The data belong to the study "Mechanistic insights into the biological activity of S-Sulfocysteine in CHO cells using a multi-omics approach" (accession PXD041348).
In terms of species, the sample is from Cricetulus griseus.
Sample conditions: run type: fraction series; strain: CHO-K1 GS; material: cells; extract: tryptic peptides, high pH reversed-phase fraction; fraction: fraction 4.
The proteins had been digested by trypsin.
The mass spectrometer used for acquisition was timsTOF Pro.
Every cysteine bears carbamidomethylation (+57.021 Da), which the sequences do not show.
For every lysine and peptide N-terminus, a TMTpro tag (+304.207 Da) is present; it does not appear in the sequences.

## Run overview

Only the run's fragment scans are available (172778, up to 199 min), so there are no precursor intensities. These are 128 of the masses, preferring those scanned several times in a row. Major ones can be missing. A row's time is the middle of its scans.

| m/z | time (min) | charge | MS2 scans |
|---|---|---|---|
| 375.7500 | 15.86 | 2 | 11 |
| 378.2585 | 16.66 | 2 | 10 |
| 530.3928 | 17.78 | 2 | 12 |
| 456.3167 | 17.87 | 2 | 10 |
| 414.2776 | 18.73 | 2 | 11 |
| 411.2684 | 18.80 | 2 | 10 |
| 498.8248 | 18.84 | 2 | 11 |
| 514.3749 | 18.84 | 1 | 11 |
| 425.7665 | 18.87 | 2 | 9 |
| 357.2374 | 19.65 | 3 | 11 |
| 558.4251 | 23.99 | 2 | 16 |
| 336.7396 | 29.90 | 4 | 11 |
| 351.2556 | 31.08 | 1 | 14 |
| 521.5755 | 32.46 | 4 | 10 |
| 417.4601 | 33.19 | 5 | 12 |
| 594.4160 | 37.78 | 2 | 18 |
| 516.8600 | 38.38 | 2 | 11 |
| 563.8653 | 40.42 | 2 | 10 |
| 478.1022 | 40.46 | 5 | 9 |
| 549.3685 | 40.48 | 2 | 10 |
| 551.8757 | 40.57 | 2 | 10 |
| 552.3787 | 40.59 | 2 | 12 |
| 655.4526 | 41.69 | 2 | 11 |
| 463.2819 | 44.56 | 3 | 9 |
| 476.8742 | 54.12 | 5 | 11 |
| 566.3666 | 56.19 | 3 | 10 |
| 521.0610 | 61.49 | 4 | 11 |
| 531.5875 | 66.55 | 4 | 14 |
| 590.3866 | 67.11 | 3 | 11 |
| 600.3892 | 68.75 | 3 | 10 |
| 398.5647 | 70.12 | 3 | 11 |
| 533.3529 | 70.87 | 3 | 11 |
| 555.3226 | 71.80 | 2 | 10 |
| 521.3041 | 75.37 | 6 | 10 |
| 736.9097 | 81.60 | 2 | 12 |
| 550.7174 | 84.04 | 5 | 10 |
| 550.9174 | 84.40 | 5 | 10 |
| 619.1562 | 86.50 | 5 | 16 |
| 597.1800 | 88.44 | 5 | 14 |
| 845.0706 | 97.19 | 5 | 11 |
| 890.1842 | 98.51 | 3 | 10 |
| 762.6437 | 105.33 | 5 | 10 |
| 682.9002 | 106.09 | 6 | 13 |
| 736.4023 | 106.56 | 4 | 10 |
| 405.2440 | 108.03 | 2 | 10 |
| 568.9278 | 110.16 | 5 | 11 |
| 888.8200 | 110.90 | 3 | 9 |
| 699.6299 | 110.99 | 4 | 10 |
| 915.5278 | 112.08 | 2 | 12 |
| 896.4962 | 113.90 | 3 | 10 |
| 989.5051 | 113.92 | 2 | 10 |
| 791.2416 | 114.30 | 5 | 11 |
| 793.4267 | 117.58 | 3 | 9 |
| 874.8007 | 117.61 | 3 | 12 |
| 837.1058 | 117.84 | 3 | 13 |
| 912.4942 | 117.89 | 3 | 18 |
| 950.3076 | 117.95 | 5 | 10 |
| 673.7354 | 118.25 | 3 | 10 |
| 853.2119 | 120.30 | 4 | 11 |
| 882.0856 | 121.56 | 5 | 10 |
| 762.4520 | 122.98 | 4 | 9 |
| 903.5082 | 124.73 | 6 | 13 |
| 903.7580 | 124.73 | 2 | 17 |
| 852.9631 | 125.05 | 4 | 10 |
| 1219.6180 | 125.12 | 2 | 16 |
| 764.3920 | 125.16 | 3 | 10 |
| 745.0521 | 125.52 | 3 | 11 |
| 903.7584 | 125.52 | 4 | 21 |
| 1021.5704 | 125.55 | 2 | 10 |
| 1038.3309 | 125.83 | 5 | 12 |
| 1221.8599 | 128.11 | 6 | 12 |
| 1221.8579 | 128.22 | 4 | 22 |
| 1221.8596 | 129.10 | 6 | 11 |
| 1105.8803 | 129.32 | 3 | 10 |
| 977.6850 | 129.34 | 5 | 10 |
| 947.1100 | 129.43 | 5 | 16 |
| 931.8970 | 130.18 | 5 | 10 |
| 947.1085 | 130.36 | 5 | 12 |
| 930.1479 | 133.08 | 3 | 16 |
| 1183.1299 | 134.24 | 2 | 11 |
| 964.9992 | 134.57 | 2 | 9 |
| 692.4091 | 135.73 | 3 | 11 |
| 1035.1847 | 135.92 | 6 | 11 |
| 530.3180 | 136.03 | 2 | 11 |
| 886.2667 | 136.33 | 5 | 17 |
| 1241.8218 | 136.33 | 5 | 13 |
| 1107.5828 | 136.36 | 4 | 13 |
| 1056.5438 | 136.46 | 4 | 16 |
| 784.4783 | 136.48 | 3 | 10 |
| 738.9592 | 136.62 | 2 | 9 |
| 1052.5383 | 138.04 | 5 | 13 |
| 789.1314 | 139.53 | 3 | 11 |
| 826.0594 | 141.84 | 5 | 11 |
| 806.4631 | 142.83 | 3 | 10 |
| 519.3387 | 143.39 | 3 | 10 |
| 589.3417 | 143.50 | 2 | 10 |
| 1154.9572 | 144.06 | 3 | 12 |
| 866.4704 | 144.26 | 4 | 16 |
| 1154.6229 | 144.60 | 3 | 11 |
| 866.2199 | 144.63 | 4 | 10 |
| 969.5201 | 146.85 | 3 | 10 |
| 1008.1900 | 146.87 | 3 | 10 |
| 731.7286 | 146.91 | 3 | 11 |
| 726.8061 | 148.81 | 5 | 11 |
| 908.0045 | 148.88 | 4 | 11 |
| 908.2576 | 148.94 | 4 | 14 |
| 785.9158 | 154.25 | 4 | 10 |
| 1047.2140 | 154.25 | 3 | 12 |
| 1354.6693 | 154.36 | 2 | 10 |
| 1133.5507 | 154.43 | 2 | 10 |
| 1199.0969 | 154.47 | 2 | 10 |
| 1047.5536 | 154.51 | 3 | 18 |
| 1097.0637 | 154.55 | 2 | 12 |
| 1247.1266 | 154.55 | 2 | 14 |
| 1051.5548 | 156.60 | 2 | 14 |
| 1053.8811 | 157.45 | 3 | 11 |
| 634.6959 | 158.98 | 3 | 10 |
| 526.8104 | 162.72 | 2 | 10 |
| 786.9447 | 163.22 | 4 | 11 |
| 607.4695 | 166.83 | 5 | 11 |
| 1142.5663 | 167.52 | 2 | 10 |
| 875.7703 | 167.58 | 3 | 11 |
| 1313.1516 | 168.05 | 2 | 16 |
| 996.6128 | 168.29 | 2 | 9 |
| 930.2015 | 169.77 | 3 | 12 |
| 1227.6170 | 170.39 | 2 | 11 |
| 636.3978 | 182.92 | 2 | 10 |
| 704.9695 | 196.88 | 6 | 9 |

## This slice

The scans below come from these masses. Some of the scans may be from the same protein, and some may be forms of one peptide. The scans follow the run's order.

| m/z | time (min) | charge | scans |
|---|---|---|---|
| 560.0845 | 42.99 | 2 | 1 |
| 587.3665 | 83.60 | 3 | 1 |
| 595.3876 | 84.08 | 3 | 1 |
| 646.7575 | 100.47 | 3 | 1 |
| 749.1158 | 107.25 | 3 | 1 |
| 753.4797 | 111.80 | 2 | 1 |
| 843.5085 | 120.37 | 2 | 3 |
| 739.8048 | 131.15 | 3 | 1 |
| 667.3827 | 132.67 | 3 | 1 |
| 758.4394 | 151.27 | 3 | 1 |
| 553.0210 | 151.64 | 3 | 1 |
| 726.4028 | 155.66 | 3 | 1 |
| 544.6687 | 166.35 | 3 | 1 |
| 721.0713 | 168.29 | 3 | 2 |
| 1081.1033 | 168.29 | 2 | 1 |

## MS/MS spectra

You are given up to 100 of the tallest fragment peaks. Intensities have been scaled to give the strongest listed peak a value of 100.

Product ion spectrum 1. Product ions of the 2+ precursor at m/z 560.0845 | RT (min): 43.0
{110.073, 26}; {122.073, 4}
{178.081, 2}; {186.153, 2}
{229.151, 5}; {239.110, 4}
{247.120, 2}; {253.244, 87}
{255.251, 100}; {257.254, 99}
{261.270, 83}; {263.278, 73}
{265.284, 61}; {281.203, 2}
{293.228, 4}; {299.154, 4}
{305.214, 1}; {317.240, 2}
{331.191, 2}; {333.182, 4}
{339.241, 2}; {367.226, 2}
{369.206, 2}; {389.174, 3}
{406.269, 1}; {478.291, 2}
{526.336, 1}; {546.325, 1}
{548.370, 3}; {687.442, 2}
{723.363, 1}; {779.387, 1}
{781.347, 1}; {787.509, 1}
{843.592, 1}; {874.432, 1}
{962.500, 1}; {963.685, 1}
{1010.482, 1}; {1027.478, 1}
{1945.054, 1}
Labelled peaks: no assignments
Candidate: unidentified

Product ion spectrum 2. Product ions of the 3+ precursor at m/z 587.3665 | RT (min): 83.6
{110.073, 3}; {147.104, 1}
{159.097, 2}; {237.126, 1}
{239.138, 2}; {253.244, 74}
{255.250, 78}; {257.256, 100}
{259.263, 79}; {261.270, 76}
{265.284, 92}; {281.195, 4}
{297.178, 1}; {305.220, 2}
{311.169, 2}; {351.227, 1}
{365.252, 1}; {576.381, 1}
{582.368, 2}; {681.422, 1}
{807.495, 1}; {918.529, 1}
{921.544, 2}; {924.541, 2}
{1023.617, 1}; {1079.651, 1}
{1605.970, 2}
Labelled peaks: no assignments
Candidate: unassigned

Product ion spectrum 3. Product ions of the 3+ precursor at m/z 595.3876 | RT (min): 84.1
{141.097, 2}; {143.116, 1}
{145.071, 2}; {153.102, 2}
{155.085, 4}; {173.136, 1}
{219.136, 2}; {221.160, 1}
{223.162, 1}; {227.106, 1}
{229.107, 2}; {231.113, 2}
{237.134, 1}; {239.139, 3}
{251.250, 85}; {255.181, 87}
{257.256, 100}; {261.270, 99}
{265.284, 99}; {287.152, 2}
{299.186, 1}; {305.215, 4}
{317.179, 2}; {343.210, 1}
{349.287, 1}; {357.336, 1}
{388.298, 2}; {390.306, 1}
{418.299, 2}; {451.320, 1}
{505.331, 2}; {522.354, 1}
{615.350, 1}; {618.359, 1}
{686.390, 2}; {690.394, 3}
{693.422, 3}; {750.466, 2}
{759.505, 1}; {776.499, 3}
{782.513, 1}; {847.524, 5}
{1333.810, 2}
Labelled peaks: 451.32 y1 +K, 750.47 y4 +GLE, 847.52 y5 +P, 418.30 b1 +I, 505.33 b2 +S, 390.31 a1, 305.22 whole tag
Candidate: ISKPGLEK (90%)
Protein: Ubiquitin carboxyl-terminal hydrolase 47 (Usp47, A0A9J7FV92)

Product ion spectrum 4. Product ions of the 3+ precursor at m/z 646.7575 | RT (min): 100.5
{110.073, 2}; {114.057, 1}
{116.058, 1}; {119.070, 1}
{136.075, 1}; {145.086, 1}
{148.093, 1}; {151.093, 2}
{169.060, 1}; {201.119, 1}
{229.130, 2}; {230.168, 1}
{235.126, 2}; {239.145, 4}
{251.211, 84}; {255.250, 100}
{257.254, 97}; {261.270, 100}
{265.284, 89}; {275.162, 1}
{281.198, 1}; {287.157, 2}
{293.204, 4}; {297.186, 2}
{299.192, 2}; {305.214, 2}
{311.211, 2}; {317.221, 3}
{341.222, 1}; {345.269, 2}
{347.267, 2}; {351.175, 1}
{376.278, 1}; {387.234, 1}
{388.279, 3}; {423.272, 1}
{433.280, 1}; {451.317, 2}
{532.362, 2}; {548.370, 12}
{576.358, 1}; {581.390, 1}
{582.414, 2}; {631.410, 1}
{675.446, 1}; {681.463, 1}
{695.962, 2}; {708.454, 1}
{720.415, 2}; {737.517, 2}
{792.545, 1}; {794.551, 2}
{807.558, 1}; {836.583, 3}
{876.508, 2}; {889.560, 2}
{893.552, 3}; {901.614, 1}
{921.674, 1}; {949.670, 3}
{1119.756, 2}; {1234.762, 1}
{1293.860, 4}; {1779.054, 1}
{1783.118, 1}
Labelled peaks: 451.32 y1 +K, 548.37 y2 +P, 720.42 y4 +GD, 876.51 y6 +GV, 737.52 b1 +K, 836.58 b2 +V, 949.67 b3 +L, 1119.76 b5 +LG, 695.96 b8²⁺ +VGD, 921.67 a3, 305.21 whole tag
Candidate: KVLLGVGDPK (90%)
Protein: Nucleolar protein 56 (Nop56, G3H451)

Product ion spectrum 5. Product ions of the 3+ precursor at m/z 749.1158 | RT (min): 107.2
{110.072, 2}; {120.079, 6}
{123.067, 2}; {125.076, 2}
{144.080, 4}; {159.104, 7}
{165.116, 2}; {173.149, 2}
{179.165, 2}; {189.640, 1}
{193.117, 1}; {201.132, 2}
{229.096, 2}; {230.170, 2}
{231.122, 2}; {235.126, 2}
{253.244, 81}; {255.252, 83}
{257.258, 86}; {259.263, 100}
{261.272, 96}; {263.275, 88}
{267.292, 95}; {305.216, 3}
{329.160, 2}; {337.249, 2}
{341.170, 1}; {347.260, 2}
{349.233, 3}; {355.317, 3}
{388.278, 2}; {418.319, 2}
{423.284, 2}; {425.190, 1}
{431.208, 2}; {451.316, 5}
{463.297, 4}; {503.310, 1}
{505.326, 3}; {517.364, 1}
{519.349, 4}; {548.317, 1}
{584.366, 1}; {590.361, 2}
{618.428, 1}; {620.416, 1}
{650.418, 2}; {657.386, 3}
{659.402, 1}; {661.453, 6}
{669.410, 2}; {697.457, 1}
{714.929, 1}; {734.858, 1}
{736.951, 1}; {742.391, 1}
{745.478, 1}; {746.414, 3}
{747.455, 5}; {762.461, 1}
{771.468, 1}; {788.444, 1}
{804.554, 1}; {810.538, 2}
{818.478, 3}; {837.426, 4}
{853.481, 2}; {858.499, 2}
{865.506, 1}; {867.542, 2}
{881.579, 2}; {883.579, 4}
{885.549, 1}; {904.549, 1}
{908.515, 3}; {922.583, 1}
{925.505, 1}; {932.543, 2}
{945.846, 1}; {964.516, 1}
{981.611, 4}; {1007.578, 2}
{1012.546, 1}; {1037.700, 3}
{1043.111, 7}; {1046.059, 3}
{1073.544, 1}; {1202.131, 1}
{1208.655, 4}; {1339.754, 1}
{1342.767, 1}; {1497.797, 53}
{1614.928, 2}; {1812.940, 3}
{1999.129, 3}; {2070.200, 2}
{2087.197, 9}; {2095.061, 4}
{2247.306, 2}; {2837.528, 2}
Labelled peaks: 451.32 y1 +K, 1037.70 y4 +PGK, 519.35 y4²⁺, 505.33 b2 +SL, 747.46 b4 +LE, 818.48 b5 +A, 932.54 b6 +N, 1208.66 b8 +FE, 120.08 imm F
Candidate: SLLEANFEPGKK (90%)
Protein: Ubiquitin carboxyl-terminal hydrolase 47 (Usp47, A0A9J7FV92)

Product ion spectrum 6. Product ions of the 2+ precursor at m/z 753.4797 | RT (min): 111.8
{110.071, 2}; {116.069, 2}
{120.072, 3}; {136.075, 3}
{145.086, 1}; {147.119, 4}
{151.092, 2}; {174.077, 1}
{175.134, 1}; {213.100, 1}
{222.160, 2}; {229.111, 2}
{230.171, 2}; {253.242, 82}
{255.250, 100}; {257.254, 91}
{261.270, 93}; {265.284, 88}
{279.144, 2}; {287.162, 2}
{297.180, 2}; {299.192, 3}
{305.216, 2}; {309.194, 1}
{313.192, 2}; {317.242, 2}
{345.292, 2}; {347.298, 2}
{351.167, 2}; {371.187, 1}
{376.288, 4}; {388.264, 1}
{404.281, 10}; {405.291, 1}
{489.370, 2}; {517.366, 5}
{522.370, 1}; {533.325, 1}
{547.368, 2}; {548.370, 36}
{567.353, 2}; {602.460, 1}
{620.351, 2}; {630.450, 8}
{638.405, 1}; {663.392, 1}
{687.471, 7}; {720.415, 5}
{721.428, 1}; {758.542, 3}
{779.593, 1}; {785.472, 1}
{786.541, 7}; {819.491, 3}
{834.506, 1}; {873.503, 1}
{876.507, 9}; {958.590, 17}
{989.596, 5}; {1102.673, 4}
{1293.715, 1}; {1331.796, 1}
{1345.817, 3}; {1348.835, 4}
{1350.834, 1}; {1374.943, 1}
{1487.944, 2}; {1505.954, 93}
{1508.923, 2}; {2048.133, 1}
Relative to scan 4, this peptide measures about 432.31 Da lighter. Shared peaks include scan 4's y2, y4 and y6. Moved by the same mass: that scan's b2 to 404.28 (b1 here), b3 to 517.37 (b2 here).
Labelled peaks: 548.37 y2 +PK, 663.39 y3 +D, 720.42 y4 +G, 819.49 y5 +V, 876.51 y6 +G, 989.60 y7 +L, 1102.67 y8 +L, 404.28 b1 +V, 517.37 b2 +L, 630.45 b3 +L, 687.47 b4 +G, 786.54 b5 +V, 958.59 b7 +GD, 376.29 a1, 489.37 a2, 602.46 a3, 758.54 a5, 1505.95 parent, 305.22 whole tag
Candidate: VLLGVGDPK (99%)
Protein: Nucleolar protein 56 (Nop56, G3H451)

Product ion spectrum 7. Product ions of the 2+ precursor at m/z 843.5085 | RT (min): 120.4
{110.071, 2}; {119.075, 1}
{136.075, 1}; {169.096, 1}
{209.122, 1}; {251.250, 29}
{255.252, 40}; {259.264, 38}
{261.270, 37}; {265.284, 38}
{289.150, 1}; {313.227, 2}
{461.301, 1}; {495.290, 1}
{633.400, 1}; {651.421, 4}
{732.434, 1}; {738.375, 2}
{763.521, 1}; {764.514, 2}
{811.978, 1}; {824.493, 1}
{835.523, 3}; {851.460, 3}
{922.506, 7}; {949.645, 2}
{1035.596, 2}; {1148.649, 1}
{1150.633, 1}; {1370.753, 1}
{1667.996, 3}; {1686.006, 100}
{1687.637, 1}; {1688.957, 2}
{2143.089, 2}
Labelled peaks: 764.51 y4, 738.38 b4, 851.46 b5 +L, 922.51 b6 +A, 1035.60 b7 +I, 1148.65 b8 +L, 495.29 a2, 1686.01 parent
Candidate: SMSQLAILSK (90%)
Protein: Ubiquitin carboxyl-terminal hydrolase 47 (Usp47, A0A9J7FV92)

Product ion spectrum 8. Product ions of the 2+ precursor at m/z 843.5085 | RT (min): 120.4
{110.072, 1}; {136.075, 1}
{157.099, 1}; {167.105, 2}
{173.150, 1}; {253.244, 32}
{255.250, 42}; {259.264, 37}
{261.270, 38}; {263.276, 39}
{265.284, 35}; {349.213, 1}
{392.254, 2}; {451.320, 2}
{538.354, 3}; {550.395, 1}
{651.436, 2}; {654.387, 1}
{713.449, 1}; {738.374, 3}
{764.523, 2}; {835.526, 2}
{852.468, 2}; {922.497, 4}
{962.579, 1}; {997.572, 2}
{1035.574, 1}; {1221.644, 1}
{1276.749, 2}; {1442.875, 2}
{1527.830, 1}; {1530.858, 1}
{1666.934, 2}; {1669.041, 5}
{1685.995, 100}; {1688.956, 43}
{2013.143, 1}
The same precursor as scan 7 and at about the same time. Shared peaks include that scan's b4, b6, b7 and y4.
Labelled peaks: 451.32 y1 +K, 538.35 y2 +S, 651.44 y3 +L, 764.52 y4 +I, 392.25 b1 +S, 738.37 b4 +MSQ, 922.50 b6 +LA, 1035.57 b7 +I, 1276.75 y9-H2O
Candidate: SMSQLAILSK (90%)
Protein: Ubiquitin carboxyl-terminal hydrolase 47 (Usp47, A0A9J7FV92)

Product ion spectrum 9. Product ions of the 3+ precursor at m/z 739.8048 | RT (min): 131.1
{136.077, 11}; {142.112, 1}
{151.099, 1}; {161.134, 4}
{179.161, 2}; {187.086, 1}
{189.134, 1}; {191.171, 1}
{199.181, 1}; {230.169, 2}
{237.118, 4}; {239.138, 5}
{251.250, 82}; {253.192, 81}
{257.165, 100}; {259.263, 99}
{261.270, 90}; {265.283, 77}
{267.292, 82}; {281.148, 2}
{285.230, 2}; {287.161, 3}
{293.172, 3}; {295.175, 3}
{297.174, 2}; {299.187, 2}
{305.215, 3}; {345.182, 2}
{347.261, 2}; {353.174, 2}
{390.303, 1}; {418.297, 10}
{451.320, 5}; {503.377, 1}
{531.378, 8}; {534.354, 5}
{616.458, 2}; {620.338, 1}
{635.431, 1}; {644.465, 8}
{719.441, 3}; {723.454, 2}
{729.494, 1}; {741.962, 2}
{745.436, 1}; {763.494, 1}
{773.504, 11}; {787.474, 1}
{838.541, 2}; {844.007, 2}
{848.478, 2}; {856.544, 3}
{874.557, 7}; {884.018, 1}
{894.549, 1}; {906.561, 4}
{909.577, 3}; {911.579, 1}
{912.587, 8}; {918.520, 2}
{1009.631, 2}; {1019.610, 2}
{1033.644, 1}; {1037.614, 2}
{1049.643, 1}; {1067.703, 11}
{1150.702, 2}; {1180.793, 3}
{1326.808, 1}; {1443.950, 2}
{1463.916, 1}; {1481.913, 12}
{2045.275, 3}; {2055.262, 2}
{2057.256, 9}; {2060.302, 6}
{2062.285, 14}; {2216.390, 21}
Labelled peaks: 451.32 y1 +K, 1067.70 y4 +PSK, 534.35 y4²⁺, 1180.79 y5 +L, 787.47 y8²⁺ +ETY, 844.01 y9²⁺ +L, 418.30 b1 +L, 531.38 b2 +L, 644.47 b3 +L, 773.50 b4 +E, 874.56 b5 +T, 1037.61 b6 +Y, 1150.70 b7 +L, 1326.81 y6-NH3, 856.54 b5-H2O, 1019.61 b6-H2O, 390.30 a1, 136.08 imm Y, 305.22 whole tag
Candidate: LLLETYLPSKK (90%)
Protein: Nucleolar protein 56 (Nop56, G3H451)

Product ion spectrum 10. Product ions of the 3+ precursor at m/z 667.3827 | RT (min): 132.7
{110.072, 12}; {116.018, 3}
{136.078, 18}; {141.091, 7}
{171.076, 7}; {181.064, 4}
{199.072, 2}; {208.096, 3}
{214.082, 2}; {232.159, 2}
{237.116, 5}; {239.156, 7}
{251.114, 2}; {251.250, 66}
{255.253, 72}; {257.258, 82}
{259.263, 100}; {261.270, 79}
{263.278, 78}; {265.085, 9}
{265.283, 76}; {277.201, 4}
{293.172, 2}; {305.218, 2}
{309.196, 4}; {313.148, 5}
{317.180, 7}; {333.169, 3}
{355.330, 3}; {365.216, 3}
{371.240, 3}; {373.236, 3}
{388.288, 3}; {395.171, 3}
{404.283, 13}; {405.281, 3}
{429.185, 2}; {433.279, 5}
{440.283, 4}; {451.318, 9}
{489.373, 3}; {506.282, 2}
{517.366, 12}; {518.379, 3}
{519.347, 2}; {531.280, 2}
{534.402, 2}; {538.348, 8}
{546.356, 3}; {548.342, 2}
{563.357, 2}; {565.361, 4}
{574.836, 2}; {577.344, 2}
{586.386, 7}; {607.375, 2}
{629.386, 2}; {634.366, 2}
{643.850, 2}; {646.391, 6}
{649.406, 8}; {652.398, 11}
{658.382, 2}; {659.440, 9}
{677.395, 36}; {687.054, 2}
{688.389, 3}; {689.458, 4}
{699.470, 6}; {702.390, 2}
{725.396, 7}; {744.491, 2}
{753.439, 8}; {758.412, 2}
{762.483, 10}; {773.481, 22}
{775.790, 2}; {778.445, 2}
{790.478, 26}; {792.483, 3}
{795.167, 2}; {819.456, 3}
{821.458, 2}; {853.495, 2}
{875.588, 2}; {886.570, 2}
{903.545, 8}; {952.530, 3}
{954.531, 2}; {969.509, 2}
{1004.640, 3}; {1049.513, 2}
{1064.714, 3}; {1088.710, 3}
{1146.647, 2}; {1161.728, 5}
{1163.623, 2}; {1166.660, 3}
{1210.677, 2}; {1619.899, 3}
Labelled peaks: 451.32 y1 +K, 538.35 y2 +S, 652.40 y3 +N, 753.44 y4 +T, 969.51 y6 +DT, 404.28 b1 +V, 517.37 b2 +L, 677.40 b3 +C, 790.48 b4 +I, 1146.65 b7 +IQD, 489.37 a2, 649.41 a3, 762.48 a4
Candidate: VLCIIQDTTNSK (90%)
Protein: Ubiquitin carboxyl-terminal hydrolase 47 (Usp47, A0A9J7FV92)
Likely co-fragmented peptide: QILNIYDLCNK/3 at m/z 668.05, with 546.36 b2, 565.36 y2, 659.44 b3, 725.40 y3, 773.48 b4, 886.57 b5

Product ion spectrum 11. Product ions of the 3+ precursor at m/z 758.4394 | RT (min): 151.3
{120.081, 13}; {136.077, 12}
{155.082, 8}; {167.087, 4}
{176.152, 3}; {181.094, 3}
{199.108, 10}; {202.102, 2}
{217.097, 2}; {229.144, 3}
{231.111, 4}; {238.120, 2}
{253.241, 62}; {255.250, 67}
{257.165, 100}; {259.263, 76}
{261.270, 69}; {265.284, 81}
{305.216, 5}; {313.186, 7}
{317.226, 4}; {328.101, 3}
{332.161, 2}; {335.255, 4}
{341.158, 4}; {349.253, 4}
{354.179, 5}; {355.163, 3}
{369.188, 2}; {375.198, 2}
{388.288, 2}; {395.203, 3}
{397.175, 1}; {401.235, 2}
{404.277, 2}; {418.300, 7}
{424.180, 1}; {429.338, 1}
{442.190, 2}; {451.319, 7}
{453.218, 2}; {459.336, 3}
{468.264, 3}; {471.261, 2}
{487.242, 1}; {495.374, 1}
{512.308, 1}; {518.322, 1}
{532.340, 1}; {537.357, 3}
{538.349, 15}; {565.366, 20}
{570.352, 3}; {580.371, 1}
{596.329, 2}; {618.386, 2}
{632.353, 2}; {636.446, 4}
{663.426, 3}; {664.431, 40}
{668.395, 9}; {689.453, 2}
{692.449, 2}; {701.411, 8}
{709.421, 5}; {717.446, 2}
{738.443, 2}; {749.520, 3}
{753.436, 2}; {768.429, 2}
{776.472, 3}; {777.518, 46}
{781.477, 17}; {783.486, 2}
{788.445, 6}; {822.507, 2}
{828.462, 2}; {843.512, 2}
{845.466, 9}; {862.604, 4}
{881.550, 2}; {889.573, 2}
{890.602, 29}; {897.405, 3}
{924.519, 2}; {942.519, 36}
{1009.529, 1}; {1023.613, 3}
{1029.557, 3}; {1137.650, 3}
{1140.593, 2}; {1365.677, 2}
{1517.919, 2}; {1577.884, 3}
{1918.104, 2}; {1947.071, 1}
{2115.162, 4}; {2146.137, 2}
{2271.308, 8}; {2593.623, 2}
Labelled peaks: 451.32 y1 +K, 538.35 y2 +S, 701.41 y3 +Y, 788.45 y4 +S, 845.47 y5 +G, 942.52 y6 +P, 1029.56 y7 +S, 418.30 b1 +L, 565.37 b2 +F, 664.43 b3 +V, 777.52 b4 +L, 890.60 b5 +L, 1140.59 y8-NH3, 749.52 a4, 862.60 a5, 355.16 internal PEQ, 442.19 internal PEQS, 120.08 imm F, 136.08 imm Y, 305.22 whole tag
Candidate: LFVLLPEQSPGSYSK (99%)
Protein: Ubiquitin carboxyl-terminal hydrolase 47 (Usp47, A0A9J7FV92)

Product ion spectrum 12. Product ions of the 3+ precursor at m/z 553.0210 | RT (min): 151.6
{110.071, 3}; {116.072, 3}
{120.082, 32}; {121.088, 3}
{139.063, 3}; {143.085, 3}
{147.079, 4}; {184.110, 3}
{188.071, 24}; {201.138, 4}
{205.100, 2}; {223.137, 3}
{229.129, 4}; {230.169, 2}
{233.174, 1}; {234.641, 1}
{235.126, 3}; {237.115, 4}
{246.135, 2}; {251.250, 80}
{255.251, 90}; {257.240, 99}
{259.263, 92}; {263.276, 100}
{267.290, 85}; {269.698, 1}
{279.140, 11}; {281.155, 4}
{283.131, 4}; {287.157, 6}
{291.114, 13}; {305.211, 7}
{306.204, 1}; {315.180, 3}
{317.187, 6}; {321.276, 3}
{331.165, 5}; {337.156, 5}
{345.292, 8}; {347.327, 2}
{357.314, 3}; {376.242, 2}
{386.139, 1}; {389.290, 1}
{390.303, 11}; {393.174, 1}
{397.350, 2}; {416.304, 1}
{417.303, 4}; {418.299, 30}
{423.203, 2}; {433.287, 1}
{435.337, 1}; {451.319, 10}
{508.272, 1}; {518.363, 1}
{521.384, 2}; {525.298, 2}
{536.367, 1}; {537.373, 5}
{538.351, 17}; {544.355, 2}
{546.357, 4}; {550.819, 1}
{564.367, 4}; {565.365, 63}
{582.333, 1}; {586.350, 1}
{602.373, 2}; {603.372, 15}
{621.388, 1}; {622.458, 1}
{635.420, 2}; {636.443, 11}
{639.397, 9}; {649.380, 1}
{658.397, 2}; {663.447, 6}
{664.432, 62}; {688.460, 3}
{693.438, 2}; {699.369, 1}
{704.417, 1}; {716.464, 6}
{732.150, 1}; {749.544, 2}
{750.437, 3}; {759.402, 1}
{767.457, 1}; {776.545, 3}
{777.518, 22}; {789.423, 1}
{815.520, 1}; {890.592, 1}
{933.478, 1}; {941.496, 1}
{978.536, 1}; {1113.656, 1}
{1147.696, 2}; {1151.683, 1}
Labelled peaks: 451.32 y1 +K, 538.35 y2 +S, 639.40 y3 +T, 767.46 y4 +Q, 418.30 b1 +L, 565.37 b2 +F, 664.43 b3 +V, 777.52 b4 +L, 621.39 y3-H2O, 750.44 y4-NH3, 390.30 a1, 537.37 a2, 636.44 a3, 120.08 imm F, 305.21 whole tag
Candidate: LFVLLQTSK (99%)
Protein: Ubiquitin carboxyl-terminal hydrolase 47 (Usp47, A0A9J7FV92)

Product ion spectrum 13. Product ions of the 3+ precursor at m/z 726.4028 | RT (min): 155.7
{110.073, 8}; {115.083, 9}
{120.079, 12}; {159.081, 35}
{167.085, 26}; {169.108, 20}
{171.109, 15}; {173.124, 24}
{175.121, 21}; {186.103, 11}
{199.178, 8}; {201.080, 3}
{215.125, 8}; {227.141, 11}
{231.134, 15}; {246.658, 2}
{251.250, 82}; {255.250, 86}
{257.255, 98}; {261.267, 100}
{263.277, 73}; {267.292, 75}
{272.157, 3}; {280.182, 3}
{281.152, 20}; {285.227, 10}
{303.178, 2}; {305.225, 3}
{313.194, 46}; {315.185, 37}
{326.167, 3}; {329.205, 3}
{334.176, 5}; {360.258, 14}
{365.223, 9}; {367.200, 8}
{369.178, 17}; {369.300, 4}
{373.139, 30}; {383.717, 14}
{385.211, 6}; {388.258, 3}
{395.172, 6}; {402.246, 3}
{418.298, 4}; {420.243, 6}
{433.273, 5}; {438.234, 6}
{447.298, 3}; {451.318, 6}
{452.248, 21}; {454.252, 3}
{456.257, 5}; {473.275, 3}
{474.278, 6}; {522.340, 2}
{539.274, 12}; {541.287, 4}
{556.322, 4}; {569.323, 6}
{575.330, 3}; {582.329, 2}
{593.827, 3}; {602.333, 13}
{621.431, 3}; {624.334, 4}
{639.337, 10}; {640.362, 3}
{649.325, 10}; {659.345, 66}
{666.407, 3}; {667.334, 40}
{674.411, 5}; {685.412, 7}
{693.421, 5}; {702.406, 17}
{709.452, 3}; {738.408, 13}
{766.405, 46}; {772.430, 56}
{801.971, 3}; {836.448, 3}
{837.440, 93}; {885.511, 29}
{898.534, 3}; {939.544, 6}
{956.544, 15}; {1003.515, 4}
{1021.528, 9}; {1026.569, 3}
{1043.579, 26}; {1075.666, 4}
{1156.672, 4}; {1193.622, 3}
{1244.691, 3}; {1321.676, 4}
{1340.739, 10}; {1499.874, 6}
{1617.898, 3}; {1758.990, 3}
Labelled peaks: 175.12 y1 +R, 303.18 y3 +GA, 402.25 y4 +V, 473.28 y5 +A, 602.33 y6 +E, 659.35 y7 +G, 772.43 y8 +I, 885.51 y9 +L, 956.54 y10 +A, 1043.58 y11 +S, 1156.67 y12 +L, 1340.74 y14 +PS, 452.25 b1 +M[Oxidation], 539.27 b2 +S, 667.33 b3 +Q, 766.41 b4 +V, 837.44 b5 +A, 1021.53 b7 +PS, 456.26 y5-NH3, 939.54 y10-NH3, 1026.57 y11-NH3, 649.33 b3-H2O, 702.41 b4-CH4SO, 1003.52 b7-H2O, 639.34 a3, 738.41 a4, 272.16 internal LSA, 569.32 internal PSLSAL
Candidate: M[Oxidation]SQVAPSLSALIGEAVGAR (99%)
Protein: Nucleolar protein 56 (Nop56, G3H451)

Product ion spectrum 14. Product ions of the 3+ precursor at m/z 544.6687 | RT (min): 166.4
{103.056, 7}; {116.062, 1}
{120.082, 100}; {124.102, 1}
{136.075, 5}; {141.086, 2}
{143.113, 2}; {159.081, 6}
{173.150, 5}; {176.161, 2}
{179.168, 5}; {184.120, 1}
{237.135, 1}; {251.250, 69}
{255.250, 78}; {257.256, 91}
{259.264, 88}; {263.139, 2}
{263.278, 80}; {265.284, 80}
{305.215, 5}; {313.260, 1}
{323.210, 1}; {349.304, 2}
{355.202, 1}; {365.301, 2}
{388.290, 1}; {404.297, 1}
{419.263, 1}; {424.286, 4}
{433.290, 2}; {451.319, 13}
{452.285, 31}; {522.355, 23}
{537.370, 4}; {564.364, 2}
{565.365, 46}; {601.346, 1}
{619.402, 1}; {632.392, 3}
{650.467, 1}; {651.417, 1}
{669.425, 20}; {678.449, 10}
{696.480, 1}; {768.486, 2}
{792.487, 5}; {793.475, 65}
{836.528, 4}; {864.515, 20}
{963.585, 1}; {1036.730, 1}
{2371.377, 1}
Labelled peaks: 451.32 y1 +K, 522.36 y2 +A, 669.43 y3 +F, 768.49 y4 +V, 452.29 b1 +F, 565.37 b2 +L, 678.45 b3 +L, 793.48 b4 +D, 864.52 b5 +A, 963.59 b6 +V, 651.42 y3-H2O, 424.29 a1, 537.37 a2, 120.08 imm F, 305.22 whole tag
Candidate: FLLDAVFAK (99%)
Protein: Ubiquitin carboxyl-terminal hydrolase 47 (Usp47, A0A9J7FV92)

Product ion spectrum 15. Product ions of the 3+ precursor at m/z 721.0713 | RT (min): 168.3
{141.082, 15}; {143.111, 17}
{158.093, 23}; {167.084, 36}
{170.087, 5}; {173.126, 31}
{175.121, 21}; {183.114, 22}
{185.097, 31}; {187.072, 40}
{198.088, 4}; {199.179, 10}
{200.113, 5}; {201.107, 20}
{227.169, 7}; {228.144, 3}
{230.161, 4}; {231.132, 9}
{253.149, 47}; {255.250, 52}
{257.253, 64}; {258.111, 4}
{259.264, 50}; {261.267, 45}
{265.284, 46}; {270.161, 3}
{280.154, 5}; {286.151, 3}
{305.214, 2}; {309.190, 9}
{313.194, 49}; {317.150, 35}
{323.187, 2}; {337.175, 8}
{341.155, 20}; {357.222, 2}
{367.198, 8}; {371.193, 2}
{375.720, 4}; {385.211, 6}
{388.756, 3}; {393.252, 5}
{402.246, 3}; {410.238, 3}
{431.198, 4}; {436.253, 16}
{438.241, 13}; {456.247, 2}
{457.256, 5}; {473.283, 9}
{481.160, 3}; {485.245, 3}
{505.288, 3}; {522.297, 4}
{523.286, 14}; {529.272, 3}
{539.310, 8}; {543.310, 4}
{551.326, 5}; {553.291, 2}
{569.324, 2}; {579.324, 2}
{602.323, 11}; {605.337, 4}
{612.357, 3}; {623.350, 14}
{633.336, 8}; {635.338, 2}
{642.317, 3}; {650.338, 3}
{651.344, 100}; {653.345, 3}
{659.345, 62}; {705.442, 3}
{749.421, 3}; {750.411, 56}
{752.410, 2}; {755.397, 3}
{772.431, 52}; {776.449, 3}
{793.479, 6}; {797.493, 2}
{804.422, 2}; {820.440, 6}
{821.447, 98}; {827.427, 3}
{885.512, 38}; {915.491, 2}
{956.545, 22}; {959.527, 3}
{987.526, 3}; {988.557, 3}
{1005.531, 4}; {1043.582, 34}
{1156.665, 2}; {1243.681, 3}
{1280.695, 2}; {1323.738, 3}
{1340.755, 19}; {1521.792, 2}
Against scan 13, the neutral mass is about 15.99 Da lighter. Recurring here: that scan's y6, y7, y8, y9, y10, y11, y12 and y14. Shifted by that mass: that scan's b1 to 436.25, b2 to 523.29, b3 to 651.34, b4 to 750.41, b5 to 821.45.
Labelled peaks: 175.12 y1 +R, 402.25 y4 +VGA, 473.28 y5 +A, 602.32 y6 +E, 659.35 y7 +G, 772.43 y8 +I, 885.51 y9 +L, 956.55 y10 +A, 1043.58 y11 +S, 522.30 y11²⁺, 1156.67 y12 +L, 1340.76 y14 +PS, 436.25 b1 +M, 523.29 b2 +S, 651.34 b3 +Q, 750.41 b4 +V, 821.45 b5 +A, 1005.53 b7 +PS, 158.09 y1-NH3, 228.14 y2-H2O, 286.15 y3-NH3, 642.32 y7-NH3, 755.40 y8-NH3, 1323.74 y14-NH3, 633.34 b3-H2O, 804.42 b5-NH3, 987.53 b7-H2O, 623.35 a3, 187.07 internal GE, 371.19 internal IGEA, 456.25 internal PSLSA, 569.32 internal PSLSAL, 305.21 whole tag
Candidate: MSQVAPSLSALIGEAVGAR (99%)
Protein: Nucleolar protein 56 (Nop56, G3H451)

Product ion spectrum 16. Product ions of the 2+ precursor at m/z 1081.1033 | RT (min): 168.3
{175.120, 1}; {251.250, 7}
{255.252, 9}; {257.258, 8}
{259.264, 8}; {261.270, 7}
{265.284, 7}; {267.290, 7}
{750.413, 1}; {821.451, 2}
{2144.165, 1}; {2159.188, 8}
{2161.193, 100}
Same neutral mass as scan 15, in a different charge state and at about the same time. Shared peaks include scan 15's b4, b5 and y1.
Labelled peaks: 175.12 y1 +R, 750.41 b4, 821.45 b5 +A, 2161.19 parent
Candidate: MSQVAPSLSALIGEAVGAR (60%)
Protein: Nucleolar protein 56 (Nop56, G3H451), if the peptide is right

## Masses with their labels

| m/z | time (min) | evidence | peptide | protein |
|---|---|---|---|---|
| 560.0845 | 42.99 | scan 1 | unassigned | - |
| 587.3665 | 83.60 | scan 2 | unassigned | - |
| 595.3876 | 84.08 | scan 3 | ISKPGLEK | Usp47 |
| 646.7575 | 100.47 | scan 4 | KVLLGVGDPK | Nop56 |
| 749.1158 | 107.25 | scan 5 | SLLEANFEPGKK | Usp47 |
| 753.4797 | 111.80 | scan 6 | VLLGVGDPK | Nop56 |
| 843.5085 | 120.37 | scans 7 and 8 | SMSQLAILSK | Usp47 |
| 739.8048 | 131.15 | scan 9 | LLLETYLPSKK | Nop56 |
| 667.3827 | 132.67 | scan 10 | VLCIIQDTTNSK | Usp47 |
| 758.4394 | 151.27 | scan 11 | LFVLLPEQSPGSYSK | Usp47 |
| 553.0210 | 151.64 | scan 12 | LFVLLQTSK | Usp47 |
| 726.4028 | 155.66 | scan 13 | M[Oxidation]SQVAPSLSALIGEAVGAR | Nop56 |
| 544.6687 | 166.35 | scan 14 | FLLDAVFAK | Usp47 |
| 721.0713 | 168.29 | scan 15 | MSQVAPSLSALIGEAVGAR | Nop56 |
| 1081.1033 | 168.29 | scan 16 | MSQVAPSLSALIGEAVGAR (uncertain) | Nop56, if the peptide is right |

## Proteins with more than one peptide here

- Scans 3, 5, 7, 8, 10, 11, 12 and 14: 7 peptides of Ubiquitin carboxyl-terminal hydrolase 47 (Usp47, A0A9J7FV92). These scans cover residues 23-34, 91-102, 219-227, 455-462, 824-838, 1140-1148 and 1221-1230 of its 1375 residues.
- Scans 4, 6, 9, 13 and 15: 4 peptides of Nucleolar protein 56 (Nop56, G3H451). These scans cover residues 78-88, 90-99 and 289-307 of its 592 residues. Scan 16 may belong here too.